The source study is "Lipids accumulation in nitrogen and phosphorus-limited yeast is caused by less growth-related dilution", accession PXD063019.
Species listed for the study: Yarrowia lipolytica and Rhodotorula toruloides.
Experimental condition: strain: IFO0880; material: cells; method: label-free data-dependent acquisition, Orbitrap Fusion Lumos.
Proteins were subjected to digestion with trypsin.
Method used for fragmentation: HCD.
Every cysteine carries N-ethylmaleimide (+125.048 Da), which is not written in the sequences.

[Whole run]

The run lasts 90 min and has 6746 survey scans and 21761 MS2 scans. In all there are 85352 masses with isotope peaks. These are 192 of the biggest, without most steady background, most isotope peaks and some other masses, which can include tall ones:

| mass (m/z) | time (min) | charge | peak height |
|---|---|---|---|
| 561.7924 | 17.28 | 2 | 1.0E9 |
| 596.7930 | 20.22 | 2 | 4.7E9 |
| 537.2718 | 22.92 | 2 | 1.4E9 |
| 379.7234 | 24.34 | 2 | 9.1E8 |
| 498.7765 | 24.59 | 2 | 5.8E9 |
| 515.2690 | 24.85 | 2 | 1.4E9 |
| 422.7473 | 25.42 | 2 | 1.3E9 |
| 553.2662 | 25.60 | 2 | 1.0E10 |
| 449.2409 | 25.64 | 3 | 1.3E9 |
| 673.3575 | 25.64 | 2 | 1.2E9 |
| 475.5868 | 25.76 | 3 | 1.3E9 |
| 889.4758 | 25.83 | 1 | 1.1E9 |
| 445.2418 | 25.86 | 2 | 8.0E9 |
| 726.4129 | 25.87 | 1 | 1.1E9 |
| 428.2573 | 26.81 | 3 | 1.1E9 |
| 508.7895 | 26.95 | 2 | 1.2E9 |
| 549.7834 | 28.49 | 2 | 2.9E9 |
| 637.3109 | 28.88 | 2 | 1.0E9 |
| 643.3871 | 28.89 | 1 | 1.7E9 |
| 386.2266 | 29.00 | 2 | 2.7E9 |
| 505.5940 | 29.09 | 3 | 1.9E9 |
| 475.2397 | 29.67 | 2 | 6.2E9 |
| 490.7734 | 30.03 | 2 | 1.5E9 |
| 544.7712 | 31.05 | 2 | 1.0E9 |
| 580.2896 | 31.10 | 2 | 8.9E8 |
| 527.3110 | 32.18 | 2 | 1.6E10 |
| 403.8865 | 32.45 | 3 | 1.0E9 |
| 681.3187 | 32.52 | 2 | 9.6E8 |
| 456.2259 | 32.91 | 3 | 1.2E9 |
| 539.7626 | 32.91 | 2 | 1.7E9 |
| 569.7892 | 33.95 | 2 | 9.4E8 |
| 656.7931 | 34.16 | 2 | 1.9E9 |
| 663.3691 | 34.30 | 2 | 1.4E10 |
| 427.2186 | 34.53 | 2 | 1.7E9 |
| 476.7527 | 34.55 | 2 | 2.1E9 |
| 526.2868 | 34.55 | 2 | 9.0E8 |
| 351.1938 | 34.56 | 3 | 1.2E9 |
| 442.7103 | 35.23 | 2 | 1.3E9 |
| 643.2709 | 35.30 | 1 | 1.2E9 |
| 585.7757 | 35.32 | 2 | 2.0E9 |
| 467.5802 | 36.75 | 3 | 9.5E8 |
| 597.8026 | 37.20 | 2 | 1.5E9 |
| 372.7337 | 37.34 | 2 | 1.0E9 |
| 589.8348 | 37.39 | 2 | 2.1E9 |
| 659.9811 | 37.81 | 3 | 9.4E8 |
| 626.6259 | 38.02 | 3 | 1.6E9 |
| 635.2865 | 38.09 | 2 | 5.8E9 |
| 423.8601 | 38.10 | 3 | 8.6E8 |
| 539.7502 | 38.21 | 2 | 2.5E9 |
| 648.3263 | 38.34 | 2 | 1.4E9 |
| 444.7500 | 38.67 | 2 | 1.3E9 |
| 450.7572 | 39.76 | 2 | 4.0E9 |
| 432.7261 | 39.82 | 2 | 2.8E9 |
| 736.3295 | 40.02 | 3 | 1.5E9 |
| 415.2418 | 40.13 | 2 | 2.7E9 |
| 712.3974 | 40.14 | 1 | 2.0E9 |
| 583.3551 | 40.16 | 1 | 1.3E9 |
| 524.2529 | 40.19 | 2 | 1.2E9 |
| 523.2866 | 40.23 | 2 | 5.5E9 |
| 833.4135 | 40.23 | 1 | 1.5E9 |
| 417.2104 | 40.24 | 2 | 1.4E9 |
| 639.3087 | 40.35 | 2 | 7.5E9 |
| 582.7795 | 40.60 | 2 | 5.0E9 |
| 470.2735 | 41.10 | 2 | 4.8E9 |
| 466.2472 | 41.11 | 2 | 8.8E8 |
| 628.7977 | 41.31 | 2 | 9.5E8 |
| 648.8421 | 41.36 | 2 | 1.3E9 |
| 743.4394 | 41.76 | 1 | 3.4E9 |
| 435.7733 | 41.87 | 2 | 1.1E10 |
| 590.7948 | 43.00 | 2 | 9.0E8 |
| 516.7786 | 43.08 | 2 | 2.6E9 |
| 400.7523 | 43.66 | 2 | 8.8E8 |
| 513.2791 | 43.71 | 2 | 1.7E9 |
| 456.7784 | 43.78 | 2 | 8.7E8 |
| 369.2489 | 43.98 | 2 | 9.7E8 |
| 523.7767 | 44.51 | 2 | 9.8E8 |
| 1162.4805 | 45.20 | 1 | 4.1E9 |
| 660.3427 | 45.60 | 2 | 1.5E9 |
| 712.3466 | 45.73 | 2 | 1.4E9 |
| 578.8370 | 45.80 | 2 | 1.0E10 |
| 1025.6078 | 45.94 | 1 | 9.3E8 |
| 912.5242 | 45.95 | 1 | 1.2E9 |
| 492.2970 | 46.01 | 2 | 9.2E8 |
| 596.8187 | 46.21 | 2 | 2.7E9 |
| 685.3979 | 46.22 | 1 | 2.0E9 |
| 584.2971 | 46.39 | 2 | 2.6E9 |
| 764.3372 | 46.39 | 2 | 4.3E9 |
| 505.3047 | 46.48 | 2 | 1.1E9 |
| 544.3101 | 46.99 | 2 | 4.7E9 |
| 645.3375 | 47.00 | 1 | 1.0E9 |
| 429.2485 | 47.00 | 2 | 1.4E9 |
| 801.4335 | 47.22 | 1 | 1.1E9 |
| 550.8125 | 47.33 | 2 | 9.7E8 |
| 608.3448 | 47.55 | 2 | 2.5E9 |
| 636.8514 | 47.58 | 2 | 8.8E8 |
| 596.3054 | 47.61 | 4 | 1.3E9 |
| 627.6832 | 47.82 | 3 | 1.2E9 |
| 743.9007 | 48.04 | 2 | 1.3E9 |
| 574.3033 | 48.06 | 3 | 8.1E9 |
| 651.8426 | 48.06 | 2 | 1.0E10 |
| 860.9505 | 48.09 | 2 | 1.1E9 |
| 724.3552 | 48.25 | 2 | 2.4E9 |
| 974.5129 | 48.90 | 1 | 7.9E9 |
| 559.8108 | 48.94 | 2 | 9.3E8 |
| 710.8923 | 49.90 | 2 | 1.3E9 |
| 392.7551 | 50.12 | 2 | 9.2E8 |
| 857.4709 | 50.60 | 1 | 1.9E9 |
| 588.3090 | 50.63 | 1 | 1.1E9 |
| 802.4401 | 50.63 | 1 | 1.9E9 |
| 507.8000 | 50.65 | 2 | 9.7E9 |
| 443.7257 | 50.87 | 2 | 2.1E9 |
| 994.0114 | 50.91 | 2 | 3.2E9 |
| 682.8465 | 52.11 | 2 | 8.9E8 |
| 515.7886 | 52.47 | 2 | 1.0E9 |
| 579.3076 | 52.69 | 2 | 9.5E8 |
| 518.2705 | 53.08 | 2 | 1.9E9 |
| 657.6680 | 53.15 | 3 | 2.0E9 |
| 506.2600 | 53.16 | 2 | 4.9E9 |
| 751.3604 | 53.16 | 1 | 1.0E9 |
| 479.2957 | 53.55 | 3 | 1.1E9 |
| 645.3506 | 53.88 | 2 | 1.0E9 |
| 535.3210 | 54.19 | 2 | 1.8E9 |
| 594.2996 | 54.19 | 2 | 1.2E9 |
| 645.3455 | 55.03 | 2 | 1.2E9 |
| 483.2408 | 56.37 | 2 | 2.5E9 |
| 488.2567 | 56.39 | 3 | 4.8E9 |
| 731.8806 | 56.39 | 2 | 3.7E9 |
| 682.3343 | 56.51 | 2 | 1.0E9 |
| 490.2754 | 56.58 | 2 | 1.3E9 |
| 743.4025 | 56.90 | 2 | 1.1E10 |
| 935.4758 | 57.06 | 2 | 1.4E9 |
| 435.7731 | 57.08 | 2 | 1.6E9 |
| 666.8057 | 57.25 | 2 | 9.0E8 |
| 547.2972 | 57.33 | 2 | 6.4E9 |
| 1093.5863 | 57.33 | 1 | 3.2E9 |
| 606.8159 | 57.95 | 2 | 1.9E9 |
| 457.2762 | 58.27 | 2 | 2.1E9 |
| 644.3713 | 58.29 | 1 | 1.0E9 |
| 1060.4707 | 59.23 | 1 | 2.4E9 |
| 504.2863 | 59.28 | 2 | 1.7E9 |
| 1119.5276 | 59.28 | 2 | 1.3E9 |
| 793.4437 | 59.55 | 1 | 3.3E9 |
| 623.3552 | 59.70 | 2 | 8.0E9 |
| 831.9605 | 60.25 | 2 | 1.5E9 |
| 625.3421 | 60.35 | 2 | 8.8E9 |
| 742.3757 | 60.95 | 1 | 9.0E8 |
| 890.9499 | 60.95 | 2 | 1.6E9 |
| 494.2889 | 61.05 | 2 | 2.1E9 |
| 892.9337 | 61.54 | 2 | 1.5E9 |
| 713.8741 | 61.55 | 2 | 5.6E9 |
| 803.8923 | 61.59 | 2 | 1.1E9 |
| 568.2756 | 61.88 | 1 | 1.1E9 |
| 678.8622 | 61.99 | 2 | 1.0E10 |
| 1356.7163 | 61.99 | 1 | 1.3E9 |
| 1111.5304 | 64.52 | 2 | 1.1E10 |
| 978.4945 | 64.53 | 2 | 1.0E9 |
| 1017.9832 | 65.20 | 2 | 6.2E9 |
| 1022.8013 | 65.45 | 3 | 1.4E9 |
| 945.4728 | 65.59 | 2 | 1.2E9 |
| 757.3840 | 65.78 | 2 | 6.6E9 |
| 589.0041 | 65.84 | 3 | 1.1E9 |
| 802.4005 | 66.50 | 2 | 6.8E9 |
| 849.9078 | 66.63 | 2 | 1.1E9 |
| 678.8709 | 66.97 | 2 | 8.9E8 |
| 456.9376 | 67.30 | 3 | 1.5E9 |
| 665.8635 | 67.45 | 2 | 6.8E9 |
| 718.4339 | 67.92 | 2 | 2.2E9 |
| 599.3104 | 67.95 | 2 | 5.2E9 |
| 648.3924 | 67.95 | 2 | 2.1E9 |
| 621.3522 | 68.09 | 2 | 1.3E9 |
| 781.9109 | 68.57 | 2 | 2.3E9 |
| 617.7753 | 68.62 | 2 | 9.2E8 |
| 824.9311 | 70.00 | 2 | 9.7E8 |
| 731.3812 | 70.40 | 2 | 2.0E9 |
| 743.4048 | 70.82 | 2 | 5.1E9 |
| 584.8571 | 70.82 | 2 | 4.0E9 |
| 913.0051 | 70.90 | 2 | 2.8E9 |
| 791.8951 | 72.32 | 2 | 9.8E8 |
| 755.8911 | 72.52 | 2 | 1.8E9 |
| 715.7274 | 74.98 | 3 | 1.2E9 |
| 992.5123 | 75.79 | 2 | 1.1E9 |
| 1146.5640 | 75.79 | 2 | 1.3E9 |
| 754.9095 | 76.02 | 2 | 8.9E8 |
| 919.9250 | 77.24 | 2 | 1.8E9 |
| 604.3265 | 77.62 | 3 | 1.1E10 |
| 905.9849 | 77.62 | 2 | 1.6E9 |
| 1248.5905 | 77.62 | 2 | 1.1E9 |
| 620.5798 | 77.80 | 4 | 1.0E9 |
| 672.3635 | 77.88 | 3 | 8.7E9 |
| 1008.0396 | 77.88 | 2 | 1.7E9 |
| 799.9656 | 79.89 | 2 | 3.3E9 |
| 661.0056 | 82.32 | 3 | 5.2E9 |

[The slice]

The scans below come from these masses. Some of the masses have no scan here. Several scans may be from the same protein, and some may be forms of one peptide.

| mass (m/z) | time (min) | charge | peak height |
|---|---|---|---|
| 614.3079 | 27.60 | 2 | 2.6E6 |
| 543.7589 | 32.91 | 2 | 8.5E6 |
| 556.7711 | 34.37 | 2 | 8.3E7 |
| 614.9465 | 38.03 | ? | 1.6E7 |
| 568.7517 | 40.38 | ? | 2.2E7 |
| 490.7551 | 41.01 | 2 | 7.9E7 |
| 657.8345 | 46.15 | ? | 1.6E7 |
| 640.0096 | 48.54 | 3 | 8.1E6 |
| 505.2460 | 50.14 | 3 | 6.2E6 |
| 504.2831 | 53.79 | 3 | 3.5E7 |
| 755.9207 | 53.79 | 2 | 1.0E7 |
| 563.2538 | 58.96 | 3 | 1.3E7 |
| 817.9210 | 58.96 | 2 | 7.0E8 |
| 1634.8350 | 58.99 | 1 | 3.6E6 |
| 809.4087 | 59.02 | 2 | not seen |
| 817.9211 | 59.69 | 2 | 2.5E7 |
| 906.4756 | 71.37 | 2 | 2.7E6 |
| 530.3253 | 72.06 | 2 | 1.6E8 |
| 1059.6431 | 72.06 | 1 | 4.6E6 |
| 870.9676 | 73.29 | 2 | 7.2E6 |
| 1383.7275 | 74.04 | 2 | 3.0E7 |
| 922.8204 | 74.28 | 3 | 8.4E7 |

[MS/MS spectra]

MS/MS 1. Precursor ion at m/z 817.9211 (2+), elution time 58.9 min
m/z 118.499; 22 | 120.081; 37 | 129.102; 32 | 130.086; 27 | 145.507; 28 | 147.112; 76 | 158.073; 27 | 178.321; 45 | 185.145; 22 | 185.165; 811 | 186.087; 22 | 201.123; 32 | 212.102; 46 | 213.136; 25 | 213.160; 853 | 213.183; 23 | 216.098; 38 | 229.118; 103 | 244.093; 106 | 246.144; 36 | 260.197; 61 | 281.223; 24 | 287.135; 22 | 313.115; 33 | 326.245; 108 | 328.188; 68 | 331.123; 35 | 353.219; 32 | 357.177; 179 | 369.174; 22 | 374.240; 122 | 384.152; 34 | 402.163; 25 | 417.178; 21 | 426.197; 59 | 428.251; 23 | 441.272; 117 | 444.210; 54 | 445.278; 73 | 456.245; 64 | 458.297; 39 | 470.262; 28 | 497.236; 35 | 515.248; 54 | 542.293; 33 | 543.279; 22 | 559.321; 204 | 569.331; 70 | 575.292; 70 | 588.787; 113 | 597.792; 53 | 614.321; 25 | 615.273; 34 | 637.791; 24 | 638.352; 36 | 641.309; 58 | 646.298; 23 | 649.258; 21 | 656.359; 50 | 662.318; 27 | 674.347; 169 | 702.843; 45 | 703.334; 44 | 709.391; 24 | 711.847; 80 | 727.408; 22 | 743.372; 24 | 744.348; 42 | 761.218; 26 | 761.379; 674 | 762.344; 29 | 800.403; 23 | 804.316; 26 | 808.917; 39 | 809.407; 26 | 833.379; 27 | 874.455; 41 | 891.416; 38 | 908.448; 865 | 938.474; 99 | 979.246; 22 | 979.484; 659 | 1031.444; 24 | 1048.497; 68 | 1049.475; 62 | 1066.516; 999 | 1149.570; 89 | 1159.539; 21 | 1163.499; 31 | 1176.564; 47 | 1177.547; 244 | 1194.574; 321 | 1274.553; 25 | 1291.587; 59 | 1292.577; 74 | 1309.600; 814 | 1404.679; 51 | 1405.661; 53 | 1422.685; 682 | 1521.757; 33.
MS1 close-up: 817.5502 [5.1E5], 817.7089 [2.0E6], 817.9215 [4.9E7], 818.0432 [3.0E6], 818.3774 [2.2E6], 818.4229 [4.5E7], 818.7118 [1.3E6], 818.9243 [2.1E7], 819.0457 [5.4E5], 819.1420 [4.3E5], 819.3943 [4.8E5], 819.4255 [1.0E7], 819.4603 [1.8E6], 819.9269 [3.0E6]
Top hit: IVLDQSAFSDNANLK [0.99]
What each peak is: y10 (1066.52) | y8 (908.45) | b2 (213.16) | y12 (1309.60) | a2 (185.17) | y13 (1422.69) | y7 (761.38) | y9 (979.48) | y11 (1194.57) | y11-NH3 (1177.55) | y5 (559.32) | internal-LDQ (357.18) | y6 (674.35) | y3 (374.24) | b4 (441.27) | y11-H2O++ (588.79) | b3 (326.25) | internal-DQ (244.09) | internal-LD (229.12) | y13++ (711.85) | y1 (147.11) | y12-NH3 (1292.58) | y4 (445.28) | b5 (569.33) | y10-H2O (1048.50) | internal-VLD (328.19) | internal-VLDQ (456.25) | y2 (260.20) | y12-H2O (1291.59) | internal-LDQS (444.21) | y13-NH3 (1405.66) | y11++ (597.79) | y13-H2O (1404.68) | b6 (656.36) | y11-H2O (1176.56) | y13-H2O++ (702.84) | y13-NH3++ (703.33) | y7-NH3 (744.35) | precursor-H2O++ (808.92) | internal-QS (216.10) | y8-NH3 (891.42) | imm F (120.08) | b6-H2O (638.35) | internal-DQS (331.12) | y14 (1521.76) | internal-DQS-H2O (313.12) | y5-NH3 (542.29) | y1-H2O (129.10) | internal-LD-CO (201.12) | y1-NH3 (130.09) | precursor-NH3++ (809.41) | internal-DQSA (402.16) | b7-H2O (709.39) | y7-H2O (743.37) | y4-NH3 (428.25) | y12-H2O++ (646.30) | internal-QSA (287.14) | internal-NA (186.09)

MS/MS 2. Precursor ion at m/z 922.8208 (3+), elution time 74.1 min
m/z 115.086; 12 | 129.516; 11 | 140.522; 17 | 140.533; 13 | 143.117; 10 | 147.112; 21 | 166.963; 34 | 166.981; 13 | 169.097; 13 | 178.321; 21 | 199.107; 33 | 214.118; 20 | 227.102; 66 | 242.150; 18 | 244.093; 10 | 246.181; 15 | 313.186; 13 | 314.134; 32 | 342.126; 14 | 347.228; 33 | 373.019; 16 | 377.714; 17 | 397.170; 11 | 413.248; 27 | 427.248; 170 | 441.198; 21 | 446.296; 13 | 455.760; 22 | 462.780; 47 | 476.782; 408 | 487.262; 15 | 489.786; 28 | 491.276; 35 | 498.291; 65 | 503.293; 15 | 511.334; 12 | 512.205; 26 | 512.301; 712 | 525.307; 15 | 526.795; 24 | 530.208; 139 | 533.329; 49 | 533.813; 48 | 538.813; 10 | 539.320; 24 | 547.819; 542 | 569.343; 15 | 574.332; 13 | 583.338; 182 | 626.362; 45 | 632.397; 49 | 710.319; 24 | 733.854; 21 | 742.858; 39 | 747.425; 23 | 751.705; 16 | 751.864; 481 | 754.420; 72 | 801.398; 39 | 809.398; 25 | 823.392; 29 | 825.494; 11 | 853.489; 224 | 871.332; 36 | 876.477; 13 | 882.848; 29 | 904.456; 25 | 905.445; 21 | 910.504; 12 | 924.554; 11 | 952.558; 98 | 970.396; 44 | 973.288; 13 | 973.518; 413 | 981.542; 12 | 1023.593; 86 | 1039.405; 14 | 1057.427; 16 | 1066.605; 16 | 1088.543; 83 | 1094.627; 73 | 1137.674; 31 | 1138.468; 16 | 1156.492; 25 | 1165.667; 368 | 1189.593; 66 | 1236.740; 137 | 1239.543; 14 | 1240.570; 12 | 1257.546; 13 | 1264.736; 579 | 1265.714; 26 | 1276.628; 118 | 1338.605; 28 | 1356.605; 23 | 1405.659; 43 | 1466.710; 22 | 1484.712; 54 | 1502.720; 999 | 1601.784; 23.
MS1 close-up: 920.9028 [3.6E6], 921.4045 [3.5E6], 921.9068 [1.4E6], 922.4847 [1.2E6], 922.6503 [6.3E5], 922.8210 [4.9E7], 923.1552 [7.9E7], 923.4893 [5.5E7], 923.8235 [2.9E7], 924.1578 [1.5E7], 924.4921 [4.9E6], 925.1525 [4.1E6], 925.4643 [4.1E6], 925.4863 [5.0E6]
Top hit: RQLIDQVVAAAVPESTDPEDVSVTVK [0.99]
What each peak is: y14 (1502.72) | b9++ (512.30) | b12 (1264.74) | b10++ (547.82) | y14++ (751.86) | y9 (973.52) | b8++ (476.78) | b11 (1165.67) | b7 (853.49) | b11++ (583.34) | b7++ (427.25) | internal-PESTD (530.21) | a12 (1236.74) | y12 (1276.63) | b8 (952.56) | b9 (1023.59) | y10 (1088.54) | b10 (1094.63) | b6 (754.42) | internal-PE (227.10) | y11 (1189.59) | y14-H2O (1484.71) | y5 (533.33) | y6 (632.40) | b5 (626.36) | y13 (1405.66) | y15++ (801.40) | y14-H2O++ (742.86) | internal-PE-CO (199.11) | y3 (347.23) | internal-PES (314.13) | a11 (1137.67) | y15 (1601.78) | y7 (747.43) | y1 (147.11) | internal-PEDV (441.20) | internal-AAA (214.12) | internal-QL (242.15) | b6++ (377.71) | y9++ (487.26) | y2 (246.18) | b9-H2O++ (503.29) | internal-VAAA (313.19) | b11-H2O++ (574.33) | y4 (446.30) | b4 (511.33) | a7 (825.49) | internal-DQ (244.09) | b10-H2O++ (538.81)

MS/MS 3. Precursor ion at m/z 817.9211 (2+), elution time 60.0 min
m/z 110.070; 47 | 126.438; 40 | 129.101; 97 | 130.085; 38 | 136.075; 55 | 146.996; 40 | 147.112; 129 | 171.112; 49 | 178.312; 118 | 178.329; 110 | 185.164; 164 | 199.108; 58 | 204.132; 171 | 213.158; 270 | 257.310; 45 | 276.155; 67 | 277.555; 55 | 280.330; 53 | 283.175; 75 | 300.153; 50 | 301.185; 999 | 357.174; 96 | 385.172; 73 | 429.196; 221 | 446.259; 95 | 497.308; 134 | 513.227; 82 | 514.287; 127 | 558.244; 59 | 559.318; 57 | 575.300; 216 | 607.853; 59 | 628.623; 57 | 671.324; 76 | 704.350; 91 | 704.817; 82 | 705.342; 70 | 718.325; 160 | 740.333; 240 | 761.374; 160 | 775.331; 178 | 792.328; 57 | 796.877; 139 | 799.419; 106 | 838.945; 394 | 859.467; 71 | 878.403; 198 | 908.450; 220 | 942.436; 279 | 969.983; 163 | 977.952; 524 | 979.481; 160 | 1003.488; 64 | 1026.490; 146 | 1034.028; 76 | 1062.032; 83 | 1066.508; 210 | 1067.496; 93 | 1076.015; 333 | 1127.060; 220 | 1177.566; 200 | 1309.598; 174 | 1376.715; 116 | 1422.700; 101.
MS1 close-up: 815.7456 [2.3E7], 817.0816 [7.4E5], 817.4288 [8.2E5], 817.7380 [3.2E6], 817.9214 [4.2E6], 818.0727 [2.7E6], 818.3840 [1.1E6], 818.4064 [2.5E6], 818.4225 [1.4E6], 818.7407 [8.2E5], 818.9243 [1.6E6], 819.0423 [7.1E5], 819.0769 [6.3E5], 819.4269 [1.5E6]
Same precursor as scan 1. Shared peaks include scan 1's y1, y5, y7, y8, y9, y10, y12 and y13.
Top hit: IVLDQSAFSDNANLK [0.99]
What each peak is: b2 (213.16) | y8 (908.45) | y10 (1066.51) | y11-NH3 (1177.57) | y12 (1309.60) | a2 (185.16) | y7 (761.37) | y9 (979.48) | y1 (147.11) | y13 (1422.70) | y1-H2O (129.10) | internal-LDQ (357.17) | y5 (559.32) | y1-NH3 (130.09)

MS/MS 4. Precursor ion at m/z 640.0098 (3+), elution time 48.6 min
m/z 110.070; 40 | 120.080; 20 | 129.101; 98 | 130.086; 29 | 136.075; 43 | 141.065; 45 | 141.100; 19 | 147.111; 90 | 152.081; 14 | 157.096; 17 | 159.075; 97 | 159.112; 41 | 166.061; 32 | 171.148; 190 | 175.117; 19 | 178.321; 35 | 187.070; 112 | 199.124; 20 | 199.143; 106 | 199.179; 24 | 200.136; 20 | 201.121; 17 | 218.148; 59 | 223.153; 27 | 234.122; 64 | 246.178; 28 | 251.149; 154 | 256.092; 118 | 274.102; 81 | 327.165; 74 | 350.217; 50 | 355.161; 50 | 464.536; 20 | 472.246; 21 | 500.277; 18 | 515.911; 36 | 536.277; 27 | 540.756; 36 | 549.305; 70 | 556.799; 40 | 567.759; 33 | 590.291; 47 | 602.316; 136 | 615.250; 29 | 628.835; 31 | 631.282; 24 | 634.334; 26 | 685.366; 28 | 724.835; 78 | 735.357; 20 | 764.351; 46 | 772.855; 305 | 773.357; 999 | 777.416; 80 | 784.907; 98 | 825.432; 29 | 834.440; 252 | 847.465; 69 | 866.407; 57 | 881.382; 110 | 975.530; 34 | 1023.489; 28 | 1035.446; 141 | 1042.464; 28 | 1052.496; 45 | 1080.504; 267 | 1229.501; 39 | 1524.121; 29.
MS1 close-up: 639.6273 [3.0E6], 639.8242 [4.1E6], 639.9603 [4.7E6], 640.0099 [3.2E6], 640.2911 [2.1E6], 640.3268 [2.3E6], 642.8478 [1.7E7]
Top hit: LHVVEIDHQANLPAYAK [0.99]
What each peak is: y15++ (834.44) | b2 (251.15) | y16+++ (602.32) | y14++ (784.91) | y1-H2O (129.10) | y1 (147.11) | y5 (549.31) | y8 (847.47) | y2 (218.15) | b3 (350.22) | imm Y (136.08) | imm H (110.07) | y10++ (556.80) | y9 (975.53) | b11++ (628.84) | y1-NH3 (130.09) | y15-H2O++ (825.43) | b12++ (685.37) | b9++ (536.28) | a2 (223.15) | precursor-NH3+++ (634.33) | b8++ (472.25) | y2-NH3 (201.12)

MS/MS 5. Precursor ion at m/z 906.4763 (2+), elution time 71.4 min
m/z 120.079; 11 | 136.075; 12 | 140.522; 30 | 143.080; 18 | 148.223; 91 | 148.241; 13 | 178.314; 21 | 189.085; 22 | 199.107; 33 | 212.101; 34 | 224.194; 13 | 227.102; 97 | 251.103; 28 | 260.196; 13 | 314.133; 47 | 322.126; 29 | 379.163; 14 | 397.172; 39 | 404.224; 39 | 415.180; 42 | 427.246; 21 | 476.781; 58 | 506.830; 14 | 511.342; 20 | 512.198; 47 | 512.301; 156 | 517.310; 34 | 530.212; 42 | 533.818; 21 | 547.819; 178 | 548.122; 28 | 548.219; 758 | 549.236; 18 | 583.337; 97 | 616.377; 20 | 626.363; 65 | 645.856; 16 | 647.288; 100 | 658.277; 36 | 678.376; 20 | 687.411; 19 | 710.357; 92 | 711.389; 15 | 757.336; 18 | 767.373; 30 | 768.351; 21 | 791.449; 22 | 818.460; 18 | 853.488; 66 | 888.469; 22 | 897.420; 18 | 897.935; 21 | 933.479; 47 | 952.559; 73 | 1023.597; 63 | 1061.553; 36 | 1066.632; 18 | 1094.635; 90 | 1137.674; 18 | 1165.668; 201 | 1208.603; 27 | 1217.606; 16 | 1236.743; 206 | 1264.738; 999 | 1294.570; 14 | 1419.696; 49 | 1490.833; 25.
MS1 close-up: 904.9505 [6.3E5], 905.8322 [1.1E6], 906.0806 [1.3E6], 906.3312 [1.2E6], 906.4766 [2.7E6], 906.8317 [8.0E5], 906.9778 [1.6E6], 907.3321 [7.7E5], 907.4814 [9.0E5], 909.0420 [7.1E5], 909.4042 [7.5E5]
Relative to scan 2, this peptide measures about 954.50 Da lighter. Recurring here: that scan's b8++, b9, b9++, b10, b10++, b11, b11++ and b12. Moved by the same mass: that scan's y12 to 322.13 (y3 here), y14 to 548.22 (y5 here), y15 to 647.29 (y6 here).
Top hit: RQLIDQVVAAAVPESTD [0.99]
What each peak is: b12 (1264.74) | y5 (548.22) | a12 (1236.74) | b11 (1165.67) | b10++ (547.82) | b9++ (512.30) | y6 (647.29) | internal-PE (227.10) | b11++ (583.34) | b10 (1094.64) | b8 (952.56) | b7 (853.49) | b5 (626.36) | b9 (1023.60) | b8++ (476.78) | internal-PES (314.13) | y5-H2O (530.21) | internal-PEST (415.18) | internal-PE-CO (199.11) | y3 (322.13) | b14 (1490.83) | internal-ST (189.09) | a10 (1066.63) | a11 (1137.67) | internal-AA (143.08)

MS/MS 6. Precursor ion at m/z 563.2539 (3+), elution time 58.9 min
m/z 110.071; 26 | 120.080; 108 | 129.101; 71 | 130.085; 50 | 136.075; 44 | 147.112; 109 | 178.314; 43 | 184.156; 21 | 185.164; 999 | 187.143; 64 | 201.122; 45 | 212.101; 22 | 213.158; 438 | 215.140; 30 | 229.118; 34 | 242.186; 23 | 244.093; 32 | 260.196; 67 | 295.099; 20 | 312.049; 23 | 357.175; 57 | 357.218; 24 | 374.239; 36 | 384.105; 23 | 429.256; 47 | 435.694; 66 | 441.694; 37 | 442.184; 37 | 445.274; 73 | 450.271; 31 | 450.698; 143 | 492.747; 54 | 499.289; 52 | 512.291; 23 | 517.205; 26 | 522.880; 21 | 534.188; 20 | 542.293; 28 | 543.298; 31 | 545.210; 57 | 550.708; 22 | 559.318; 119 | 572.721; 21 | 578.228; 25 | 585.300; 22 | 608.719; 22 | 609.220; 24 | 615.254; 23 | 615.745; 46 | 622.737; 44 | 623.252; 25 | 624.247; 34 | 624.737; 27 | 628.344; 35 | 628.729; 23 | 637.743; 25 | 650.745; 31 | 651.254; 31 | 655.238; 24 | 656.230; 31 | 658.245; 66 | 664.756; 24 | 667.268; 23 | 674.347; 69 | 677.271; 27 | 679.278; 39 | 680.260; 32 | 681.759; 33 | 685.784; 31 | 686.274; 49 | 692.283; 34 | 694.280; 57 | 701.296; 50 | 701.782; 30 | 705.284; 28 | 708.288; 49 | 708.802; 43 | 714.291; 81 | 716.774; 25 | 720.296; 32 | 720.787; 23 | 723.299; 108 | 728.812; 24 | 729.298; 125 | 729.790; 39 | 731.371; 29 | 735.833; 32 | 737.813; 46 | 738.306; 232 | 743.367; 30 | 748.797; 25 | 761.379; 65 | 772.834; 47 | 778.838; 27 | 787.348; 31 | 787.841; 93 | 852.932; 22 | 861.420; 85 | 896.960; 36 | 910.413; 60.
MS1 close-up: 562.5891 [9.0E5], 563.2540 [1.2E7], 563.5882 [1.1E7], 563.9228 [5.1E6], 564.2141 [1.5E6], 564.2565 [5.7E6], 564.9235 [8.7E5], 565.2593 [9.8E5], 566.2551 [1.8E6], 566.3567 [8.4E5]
Against scan 1, this peptide measures about 52.91 Da heavier. Shared peaks include that scan's b2, y1, y2, y3, y4, y5, y6 and y7. Moved by the same mass, divided by the ion's charge: scan 1's y13++ to 738.31.
Top hit: IVLDQSAFSDNANLK + an iron(III) ion in place of three protons (+52.911 Da) (site open) [0.90]
What each peak is: a2 (185.16) | b2 (213.16) | y13++ (738.31) | y13-H2O++ (729.30) | y5 (559.32) | y1 (147.11) | imm F (120.08) | y14++ (787.84) | y4 (445.27) | y1-H2O (129.10) | y6 (674.35) | y2 (260.20) | y7 (761.38) | y1-NH3 (130.09) | y13-NH3++ (729.79) | y3 (374.24) | y12++ (681.76) | y7-H2O (743.37) | y5-NH3 (542.29) | y14-H2O++ (778.84) | y3-NH3 (357.22) | y2-H2O (242.19)

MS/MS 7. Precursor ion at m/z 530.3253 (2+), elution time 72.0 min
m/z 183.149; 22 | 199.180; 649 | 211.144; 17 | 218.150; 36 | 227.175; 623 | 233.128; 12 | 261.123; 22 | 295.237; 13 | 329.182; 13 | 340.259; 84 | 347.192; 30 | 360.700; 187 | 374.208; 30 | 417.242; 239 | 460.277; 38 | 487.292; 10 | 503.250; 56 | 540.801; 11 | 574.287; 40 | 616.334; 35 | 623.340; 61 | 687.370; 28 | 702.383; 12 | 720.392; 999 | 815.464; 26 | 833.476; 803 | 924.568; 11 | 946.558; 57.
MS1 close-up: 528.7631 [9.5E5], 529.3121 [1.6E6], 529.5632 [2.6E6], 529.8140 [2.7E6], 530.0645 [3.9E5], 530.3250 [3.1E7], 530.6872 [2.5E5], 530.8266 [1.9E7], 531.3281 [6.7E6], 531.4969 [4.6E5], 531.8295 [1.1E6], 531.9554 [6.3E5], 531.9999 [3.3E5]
Top hit: LILPYLEAK [0.99]
What each peak is: y6 (720.39) | y7 (833.48) | a2 (199.18) | b2 (227.18) | y7++ (417.24) | y6++ (360.70) | b3 (340.26) | y5 (623.34) | y8 (946.56) | internal-PYLE (503.25) | internal-PYLEA (574.29) | y4 (460.28) | y2 (218.15) | y3 (347.19) | internal-LPY (374.21) | y7-H2O (815.46) | internal-PY (261.12) | internal-LP-CO (183.15) | internal-LP (211.14) | y3-H2O (329.18) | y6-H2O (702.38) | internal-PY-CO (233.13) | internal-ILPY (487.29)

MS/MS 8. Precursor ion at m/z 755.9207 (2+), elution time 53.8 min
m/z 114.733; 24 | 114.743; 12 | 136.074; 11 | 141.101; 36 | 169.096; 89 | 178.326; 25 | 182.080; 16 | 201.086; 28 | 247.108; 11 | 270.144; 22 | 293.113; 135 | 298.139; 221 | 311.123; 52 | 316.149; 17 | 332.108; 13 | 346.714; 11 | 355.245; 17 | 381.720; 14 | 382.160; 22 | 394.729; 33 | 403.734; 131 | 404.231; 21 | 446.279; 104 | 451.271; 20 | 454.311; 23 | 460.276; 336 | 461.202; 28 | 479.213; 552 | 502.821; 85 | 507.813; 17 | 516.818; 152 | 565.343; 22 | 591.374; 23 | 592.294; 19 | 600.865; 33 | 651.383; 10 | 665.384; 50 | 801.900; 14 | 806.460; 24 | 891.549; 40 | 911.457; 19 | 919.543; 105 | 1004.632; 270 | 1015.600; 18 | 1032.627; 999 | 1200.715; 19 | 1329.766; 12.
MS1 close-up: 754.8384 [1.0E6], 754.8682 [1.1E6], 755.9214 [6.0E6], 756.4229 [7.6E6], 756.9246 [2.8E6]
Top hit: RVVVHTNLIPAEY [0.99]
What each peak is: b9 (1032.63) | y4 (479.21) | b8++ (460.28) | a9 (1004.63) | internal-PAE (298.14) | b9++ (516.82) | y2-H2O (293.11) | b7++ (403.73) | b8 (919.54) | internal-PA (169.10) | y2 (311.12) | b12++ (665.38) | a8 (891.55) | internal-PA-CO (141.10) | b7-H2O++ (394.73) | b11++ (600.87) | internal-AE (201.09) | y4-H2O (461.20) | b7 (806.46) | b4 (454.31) | b5 (591.37) | b10++ (565.34) | y3 (382.16) | b8-H2O++ (451.27) | y5 (592.29) | b11 (1200.72) | b9-NH3 (1015.60) | b9-H2O++ (507.81) | b3 (355.25) | y1 (182.08) | b12 (1329.77) | imm Y (136.07) | b6++ (346.71)

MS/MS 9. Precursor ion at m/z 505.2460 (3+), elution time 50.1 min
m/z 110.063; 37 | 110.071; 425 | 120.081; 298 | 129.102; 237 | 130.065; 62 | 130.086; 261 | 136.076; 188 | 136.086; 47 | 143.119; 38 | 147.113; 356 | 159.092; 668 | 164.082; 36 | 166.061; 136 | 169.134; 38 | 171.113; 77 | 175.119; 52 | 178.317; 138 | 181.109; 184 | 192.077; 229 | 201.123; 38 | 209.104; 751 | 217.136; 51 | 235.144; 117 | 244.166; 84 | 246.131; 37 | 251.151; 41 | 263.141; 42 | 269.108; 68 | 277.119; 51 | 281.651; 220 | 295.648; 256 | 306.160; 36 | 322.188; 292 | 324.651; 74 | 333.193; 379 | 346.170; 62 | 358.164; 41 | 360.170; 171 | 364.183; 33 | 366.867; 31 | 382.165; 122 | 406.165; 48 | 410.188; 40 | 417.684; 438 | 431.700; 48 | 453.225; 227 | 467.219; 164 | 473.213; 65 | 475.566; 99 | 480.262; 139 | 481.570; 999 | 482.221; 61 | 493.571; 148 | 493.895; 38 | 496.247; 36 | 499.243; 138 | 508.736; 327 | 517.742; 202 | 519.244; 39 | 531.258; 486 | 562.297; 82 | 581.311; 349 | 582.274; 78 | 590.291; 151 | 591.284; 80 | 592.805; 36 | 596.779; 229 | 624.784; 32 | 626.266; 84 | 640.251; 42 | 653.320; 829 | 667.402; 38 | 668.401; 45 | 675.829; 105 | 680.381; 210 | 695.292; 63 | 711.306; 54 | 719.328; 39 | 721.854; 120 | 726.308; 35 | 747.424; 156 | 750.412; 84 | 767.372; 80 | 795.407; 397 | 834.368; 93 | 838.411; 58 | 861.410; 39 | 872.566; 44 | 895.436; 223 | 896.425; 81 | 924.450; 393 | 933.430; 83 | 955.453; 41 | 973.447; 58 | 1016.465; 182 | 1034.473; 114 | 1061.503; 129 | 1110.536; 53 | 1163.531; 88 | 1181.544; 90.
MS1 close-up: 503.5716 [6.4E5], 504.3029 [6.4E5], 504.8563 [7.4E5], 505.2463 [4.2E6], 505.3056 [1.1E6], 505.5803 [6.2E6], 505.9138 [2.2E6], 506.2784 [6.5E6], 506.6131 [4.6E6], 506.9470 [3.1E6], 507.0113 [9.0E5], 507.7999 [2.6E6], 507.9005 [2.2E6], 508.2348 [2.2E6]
Top hit: AHLMHEDVTFWK [0.99]
What each peak is: y11+++ (481.57) | y10++ (653.32) | b2 (209.10) | imm W (159.09) | y8++ (531.26) | b7++ (417.68) | imm H (110.07) | y6 (795.41) | y7 (924.45) | y2 (333.19) | y1 (147.11) | y4 (581.31) | b9-H2O++ (508.74) | imm F (120.08) | b3 (322.19) | y1-NH3 (130.09) | b5++ (295.65) | y1-H2O (129.10) | y9++ (596.78) | b4 (453.23) | y5 (680.38) | b9++ (517.74) | a2 (181.11) | b9-H2O (1016.47) | b6++ (360.17) | b8++ (467.22) | b5 (590.29) | y3 (480.26) | precursor-H2O+++ (499.24) | y8 (1061.50) | y11++ (721.85) | b9 (1034.47) | b7 (834.37) | b10 (1181.54) | b10-H2O (1163.53) | b8 (933.43) | a5 (562.30) | b10++ (591.28) | b10-H2O++ (582.27) | internal-MH (269.11) | internal-HL (251.15) | b6 (719.33) | internal-VT (201.12)

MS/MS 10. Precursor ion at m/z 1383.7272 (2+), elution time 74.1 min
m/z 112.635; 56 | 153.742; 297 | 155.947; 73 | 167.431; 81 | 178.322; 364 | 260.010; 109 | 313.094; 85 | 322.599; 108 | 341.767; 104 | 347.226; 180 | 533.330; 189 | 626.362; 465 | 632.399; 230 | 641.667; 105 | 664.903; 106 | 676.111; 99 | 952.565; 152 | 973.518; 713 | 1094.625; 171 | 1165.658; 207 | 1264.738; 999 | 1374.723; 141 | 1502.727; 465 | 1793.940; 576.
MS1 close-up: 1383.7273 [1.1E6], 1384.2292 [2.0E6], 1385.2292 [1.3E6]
The same neutral mass as scan 2, in a different charge state and at about the same time. Shared peaks include that scan's b10, b11, b12, y3, y5, y6, y9 and y14.
Top hit: RQLIDQVVAAAVPESTDPEDVSVTVK [0.90]
What each peak is: b12 (1264.74) | y9 (973.52) | b17 (1793.94) | b5 (626.36) | y14 (1502.73) | y6 (632.40) | b11 (1165.66) | y5 (533.33) | y3 (347.23) | b10 (1094.63) | b8 (952.57) | precursor-H2O++ (1374.72)

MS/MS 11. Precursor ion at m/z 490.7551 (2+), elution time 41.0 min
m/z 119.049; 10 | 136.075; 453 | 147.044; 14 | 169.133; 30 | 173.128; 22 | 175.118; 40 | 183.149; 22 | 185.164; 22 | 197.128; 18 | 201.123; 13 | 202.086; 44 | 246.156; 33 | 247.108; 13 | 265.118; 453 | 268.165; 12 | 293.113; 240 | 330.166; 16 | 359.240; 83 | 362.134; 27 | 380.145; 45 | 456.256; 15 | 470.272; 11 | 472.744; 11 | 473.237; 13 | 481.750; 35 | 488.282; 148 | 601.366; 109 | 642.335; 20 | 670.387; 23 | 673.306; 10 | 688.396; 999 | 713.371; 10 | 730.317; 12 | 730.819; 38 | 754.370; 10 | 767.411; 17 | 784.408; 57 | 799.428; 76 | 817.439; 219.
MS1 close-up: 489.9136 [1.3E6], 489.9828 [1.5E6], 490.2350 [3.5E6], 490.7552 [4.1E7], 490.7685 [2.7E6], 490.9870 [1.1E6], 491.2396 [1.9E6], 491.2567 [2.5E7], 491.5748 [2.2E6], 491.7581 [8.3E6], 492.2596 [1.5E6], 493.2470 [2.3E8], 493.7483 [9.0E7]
Top hit: YESLELAR [0.99]
What each peak is: y6 (688.40) | imm Y (136.08) | a2 (265.12) | b2 (293.11) | y7 (817.44) | y4 (488.28) | y5 (601.37) | y3 (359.24) | y7-H2O (799.43) | b3 (380.15) | y1 (175.12) | precursor-H2O++ (481.75) | y2 (246.16) | b3-H2O (362.13) | y6-H2O (670.39) | internal-SL-CO (173.13) | internal-ESL (330.17) | internal-SL (201.12) | y4-H2O (470.27)

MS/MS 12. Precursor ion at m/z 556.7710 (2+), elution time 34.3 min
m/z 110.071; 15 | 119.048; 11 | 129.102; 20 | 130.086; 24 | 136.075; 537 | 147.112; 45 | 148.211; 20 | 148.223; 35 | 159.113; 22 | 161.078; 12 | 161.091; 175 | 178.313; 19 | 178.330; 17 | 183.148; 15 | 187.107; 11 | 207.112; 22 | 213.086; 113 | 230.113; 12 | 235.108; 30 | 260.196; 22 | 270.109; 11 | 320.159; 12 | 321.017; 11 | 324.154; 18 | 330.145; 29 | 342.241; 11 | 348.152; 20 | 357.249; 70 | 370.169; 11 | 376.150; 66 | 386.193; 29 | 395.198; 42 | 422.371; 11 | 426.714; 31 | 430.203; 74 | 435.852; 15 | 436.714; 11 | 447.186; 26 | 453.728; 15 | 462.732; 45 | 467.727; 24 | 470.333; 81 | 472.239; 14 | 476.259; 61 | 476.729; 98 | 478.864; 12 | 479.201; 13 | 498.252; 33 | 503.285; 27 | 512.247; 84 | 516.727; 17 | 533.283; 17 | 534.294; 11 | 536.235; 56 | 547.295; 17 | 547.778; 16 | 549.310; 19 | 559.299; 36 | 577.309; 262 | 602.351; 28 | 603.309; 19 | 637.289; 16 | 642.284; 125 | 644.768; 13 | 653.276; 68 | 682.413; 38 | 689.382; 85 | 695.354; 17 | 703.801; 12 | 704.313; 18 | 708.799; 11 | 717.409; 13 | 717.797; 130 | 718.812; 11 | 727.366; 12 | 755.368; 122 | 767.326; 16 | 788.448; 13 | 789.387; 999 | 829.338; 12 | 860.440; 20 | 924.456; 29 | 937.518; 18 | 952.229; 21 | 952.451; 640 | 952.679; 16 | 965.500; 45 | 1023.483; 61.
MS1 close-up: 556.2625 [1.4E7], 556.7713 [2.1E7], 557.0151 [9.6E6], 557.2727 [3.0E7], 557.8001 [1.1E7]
Top hit: RVGYTPDYAA [0.95]
What each peak is: b7 (789.39) | b8 (952.45) | imm Y (136.08) | b5 (577.31) | y2 (161.09) | internal-PD (213.09) | b8++ (476.73) | b9++ (512.25) | internal-PDY (376.15) | b4 (476.26) | b9 (1023.48) | y5 (536.24) | b7++ (395.20) | b5-H2O (559.30) | internal-YA (235.11) | b7-H2O++ (386.19) | a8 (924.46) | internal-PDYA (447.19) | b8-H2O++ (467.73) | internal-YA-CO (207.11) | a5 (549.31) | y3 (324.15) | y6 (637.29) | internal-VGY (320.16)

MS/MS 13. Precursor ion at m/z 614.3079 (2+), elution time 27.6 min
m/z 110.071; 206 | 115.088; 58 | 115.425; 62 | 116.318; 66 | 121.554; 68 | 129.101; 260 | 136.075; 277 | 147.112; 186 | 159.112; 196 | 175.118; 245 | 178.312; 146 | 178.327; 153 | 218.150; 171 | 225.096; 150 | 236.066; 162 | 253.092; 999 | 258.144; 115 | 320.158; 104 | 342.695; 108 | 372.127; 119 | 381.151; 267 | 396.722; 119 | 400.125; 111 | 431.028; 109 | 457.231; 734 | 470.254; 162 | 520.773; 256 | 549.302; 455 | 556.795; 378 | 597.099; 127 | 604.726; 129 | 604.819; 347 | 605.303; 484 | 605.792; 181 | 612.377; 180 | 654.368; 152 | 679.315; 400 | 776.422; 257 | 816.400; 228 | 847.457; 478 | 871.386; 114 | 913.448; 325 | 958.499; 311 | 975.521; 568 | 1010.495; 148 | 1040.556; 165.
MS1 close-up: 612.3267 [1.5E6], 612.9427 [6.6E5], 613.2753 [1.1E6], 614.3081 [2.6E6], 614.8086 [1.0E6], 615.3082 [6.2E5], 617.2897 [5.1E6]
Against scan 4, this peptide measures about 690.41 Da lighter. The peaks in common include scan 4's y1, y2, y5, y8, y9 and y10++.
Top hit: DHQANLPAYAK [0.99]
What each peak is: b2 (253.09) | y9 (975.52) | precursor-H2O++ (605.30) | y8 (847.46) | y5 (549.30) | b6 (679.32) | y10++ (556.80) | y9-NH3 (958.50) | imm Y (136.08) | b3 (381.15) | y1-H2O (129.10) | y7 (776.42) | imm H (110.07) | y1 (147.11) | precursor-NH3++ (605.79) | y2 (218.15) | a2 (225.10)

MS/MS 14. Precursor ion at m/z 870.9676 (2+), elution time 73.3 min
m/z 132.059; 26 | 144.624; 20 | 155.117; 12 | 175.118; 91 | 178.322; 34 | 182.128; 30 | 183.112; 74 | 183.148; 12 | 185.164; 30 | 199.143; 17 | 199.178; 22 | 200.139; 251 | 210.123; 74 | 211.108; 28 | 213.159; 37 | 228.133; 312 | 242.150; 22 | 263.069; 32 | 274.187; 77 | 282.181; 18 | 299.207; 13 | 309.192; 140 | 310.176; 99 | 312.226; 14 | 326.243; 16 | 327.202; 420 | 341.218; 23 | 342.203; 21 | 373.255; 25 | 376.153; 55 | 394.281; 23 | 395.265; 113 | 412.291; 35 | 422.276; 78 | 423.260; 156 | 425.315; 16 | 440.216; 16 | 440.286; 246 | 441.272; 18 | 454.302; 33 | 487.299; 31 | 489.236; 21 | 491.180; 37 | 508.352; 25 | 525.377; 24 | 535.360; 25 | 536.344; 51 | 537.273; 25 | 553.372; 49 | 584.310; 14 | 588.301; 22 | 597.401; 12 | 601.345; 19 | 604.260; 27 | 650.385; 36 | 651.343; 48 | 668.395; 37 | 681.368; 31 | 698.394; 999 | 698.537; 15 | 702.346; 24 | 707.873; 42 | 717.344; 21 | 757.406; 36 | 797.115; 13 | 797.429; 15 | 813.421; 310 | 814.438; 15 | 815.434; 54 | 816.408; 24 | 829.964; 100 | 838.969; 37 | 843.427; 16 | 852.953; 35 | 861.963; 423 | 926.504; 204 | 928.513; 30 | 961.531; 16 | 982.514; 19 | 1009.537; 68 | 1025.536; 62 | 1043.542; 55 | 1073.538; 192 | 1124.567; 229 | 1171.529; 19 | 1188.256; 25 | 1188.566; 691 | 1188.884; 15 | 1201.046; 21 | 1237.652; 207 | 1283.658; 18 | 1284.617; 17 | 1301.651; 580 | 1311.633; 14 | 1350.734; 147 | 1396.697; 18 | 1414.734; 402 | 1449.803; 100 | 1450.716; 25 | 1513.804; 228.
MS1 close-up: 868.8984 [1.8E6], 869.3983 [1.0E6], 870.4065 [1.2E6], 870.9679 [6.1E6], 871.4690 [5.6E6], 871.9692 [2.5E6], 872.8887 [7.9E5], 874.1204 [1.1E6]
Top hit: QVVIIDM[Oxidation]LDPNNVVR [0.99]
What each peak is: y6 (698.39) | y10 (1188.57) | y11 (1301.65) | precursor-H2O++ (861.96) | b3 (327.20) | y12 (1414.73) | b2 (228.13) | y7 (813.42) | a2 (200.14) | b4 (440.29) | y10-CH4SO (1124.57) | y13 (1513.80) | y11-CH4SO (1237.65) | y8 (926.50) | y9 (1073.54) | b4-NH3 (423.26) | y12-CH4SO (1350.73) | b3-H2O (309.19) | y13-CH4SO (1449.80) | b3-NH3 (310.18) | y1 (175.12) | b4-H2O (422.28) | y2 (274.19) | b2-H2O (210.12) | y9-CH4SO (1009.54) | b9-H2O (1025.54) | internal-IDM[Oxidation] (376.15) | b9 (1043.54) | b7 (815.43) | b5-NH3 (536.34) | b5 (553.37) | y12++ (707.87) | internal-VI (213.16) | b6 (668.40) | precursor-CH4SO++ (838.97) | internal-DM[Oxidation]LD (491.18) | b6-H2O (650.39) | y13++ (757.41) | a4 (412.29) | internal-DM[Oxidation] (263.07) | y4 (487.30) | y6-NH3 (681.37) | internal-VI-CO (185.16) | b8 (928.51) | b2-NH3 (211.11) | b5-H2O (535.36) | b13-NH3 (1450.72) | y3 (373.26) | y9++ (537.27) | a5 (525.38) | internal-IID (342.20) | internal-IIDM[Oxidation] (489.24) | y5 (601.35) | y10-NH3 (1171.53) | internal-VIID (441.27) | internal-VV (199.14) | y11-NH3 (1284.62) | internal-VII (326.24) | internal-LDPN (440.22) | b7-H2O (797.43) | internal-VVI (312.23) | y5-NH3 (584.31) | a3 (299.21)

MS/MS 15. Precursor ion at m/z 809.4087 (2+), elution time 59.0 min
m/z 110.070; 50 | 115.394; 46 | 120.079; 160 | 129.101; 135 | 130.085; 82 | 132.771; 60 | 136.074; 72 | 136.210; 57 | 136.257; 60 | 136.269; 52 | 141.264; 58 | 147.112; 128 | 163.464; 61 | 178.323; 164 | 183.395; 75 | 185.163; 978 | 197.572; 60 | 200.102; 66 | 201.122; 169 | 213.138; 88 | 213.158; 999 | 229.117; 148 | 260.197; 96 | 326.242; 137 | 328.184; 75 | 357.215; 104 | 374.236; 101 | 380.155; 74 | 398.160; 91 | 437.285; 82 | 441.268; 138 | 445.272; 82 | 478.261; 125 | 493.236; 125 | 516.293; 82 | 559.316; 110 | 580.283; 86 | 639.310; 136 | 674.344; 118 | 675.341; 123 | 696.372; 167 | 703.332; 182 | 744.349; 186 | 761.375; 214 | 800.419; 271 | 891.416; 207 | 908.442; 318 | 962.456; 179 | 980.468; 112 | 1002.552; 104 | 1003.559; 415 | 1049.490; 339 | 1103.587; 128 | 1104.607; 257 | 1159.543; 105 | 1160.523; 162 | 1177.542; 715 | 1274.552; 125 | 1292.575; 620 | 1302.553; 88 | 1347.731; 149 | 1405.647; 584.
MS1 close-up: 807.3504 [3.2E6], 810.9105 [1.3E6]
Top hit: unknown

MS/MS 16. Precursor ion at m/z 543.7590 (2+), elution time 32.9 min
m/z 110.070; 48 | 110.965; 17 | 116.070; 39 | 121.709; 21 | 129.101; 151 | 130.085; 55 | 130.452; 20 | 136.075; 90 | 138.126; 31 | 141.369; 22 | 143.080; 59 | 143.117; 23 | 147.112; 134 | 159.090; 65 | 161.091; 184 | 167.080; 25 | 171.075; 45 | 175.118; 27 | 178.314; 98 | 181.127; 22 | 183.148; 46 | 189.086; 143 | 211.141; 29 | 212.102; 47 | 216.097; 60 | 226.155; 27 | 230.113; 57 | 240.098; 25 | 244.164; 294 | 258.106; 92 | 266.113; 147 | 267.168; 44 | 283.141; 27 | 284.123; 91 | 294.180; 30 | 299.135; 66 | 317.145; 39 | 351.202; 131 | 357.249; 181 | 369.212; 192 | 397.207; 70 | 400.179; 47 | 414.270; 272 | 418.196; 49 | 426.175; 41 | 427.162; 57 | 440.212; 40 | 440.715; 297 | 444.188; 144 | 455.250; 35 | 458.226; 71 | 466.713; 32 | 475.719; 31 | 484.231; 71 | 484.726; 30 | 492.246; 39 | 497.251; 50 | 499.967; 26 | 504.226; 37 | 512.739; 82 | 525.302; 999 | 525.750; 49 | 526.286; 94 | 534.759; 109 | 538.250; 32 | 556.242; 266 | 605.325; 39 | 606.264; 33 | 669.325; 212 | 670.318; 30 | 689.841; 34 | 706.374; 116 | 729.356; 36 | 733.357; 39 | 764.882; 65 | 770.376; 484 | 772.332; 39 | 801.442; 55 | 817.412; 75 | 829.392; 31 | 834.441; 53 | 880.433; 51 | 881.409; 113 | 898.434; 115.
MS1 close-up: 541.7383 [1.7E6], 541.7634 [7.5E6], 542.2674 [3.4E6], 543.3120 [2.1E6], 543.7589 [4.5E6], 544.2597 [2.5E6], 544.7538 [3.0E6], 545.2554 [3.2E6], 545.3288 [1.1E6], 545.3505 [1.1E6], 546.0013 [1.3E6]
Top hit: TSQTIDM[Oxidation]FK [0.99]
What each peak is: y6 (770.38) | y7-H2O++ (440.72) | y4 (556.24) | y5 (669.33) | a2 (161.09) | y1-H2O (129.10) | b2 (189.09) | y1 (147.11) | y6-CH4SO (706.37) | y7 (898.43) | y7-NH3 (881.41) | precursor-H2O++ (534.76) | internal-QTID (458.23) | y8-H2O++ (484.23) | b3-H2O (299.14) | y1-NH3 (130.09) | y7-H2O (880.43) | b4 (418.20) | b4-H2O (400.18) | b2-H2O (171.08) | y5-CH4SO (605.33) | y4-CH4SO (492.25) | b3 (317.15) | y8-NH3++ (484.73) | y2 (294.18)

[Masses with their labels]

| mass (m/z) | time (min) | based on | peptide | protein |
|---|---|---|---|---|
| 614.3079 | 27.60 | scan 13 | DHQANLPAYAK | Clathrin heavy chain (A0A0K3CHW1) |
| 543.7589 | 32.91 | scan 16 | TSQTIDM[Oxidation]FK | Clathrin heavy chain (A0A0K3CHW1) |
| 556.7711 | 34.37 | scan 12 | RVGYTPDYAA | Clathrin heavy chain (A0A0K3CHW1) |
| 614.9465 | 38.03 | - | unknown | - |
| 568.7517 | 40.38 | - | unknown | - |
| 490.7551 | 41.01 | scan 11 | YESLELAR | Clathrin heavy chain (A0A0K3CHW1) |
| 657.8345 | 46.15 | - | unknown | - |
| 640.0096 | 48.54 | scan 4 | LHVVEIDHQANLPAYAK | Clathrin heavy chain (A0A0K3CHW1) |
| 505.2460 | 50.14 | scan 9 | AHLMHEDVTFWK | Clathrin heavy chain (A0A0K3CHW1) |
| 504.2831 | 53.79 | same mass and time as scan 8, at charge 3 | RVVVHTNLIPAEY | Clathrin heavy chain (A0A0K3CHW1) |
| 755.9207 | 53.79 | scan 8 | RVVVHTNLIPAEY | Clathrin heavy chain (A0A0K3CHW1) |
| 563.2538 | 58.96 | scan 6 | IVLDQSAFSDNANLK and an iron(III) ion in place of three protons (+52.911 Da), position not fixed by the fragments | Clathrin heavy chain (A0A0K3CHW1) |
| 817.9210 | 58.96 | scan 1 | IVLDQSAFSDNANLK | Clathrin heavy chain (A0A0K3CHW1) |
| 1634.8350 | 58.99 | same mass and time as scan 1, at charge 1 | IVLDQSAFSDNANLK | Clathrin heavy chain (A0A0K3CHW1) |
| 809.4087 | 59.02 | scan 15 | unknown | - |
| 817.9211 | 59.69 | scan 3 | IVLDQSAFSDNANLK | Clathrin heavy chain (A0A0K3CHW1) |
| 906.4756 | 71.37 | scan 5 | RQLIDQVVAAAVPESTD | Clathrin heavy chain (A0A0K3CHW1) |
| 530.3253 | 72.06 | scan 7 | LILPYLEAK | Clathrin heavy chain (A0A0K3CHW1) |
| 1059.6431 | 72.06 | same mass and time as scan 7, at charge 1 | LILPYLEAK | Clathrin heavy chain (A0A0K3CHW1) |
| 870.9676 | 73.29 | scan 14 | QVVIIDM[Oxidation]LDPNNVVR | Clathrin heavy chain (A0A0K3CHW1) |
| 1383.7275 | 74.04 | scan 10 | RQLIDQVVAAAVPESTDPEDVSVTVK | Clathrin heavy chain (A0A0K3CHW1) |
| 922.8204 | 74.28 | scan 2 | RQLIDQVVAAAVPESTDPEDVSVTVK | Clathrin heavy chain (A0A0K3CHW1) |

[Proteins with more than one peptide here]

- Scans 1, 2, 3, 4, 5, 6, 7, 8, 9, 10, 11, 12, 13, 14 and 16: 12 peptides of Clathrin heavy chain (FGENESH: predicted gene_5.177, A0A0K3CHW1). These scans cover residues 48-62, 100-111, 241-257, 406-414, 442-449, 519-528, 651-663, 870-878, 981-1006 and 1024-1038 of its 1662 residues.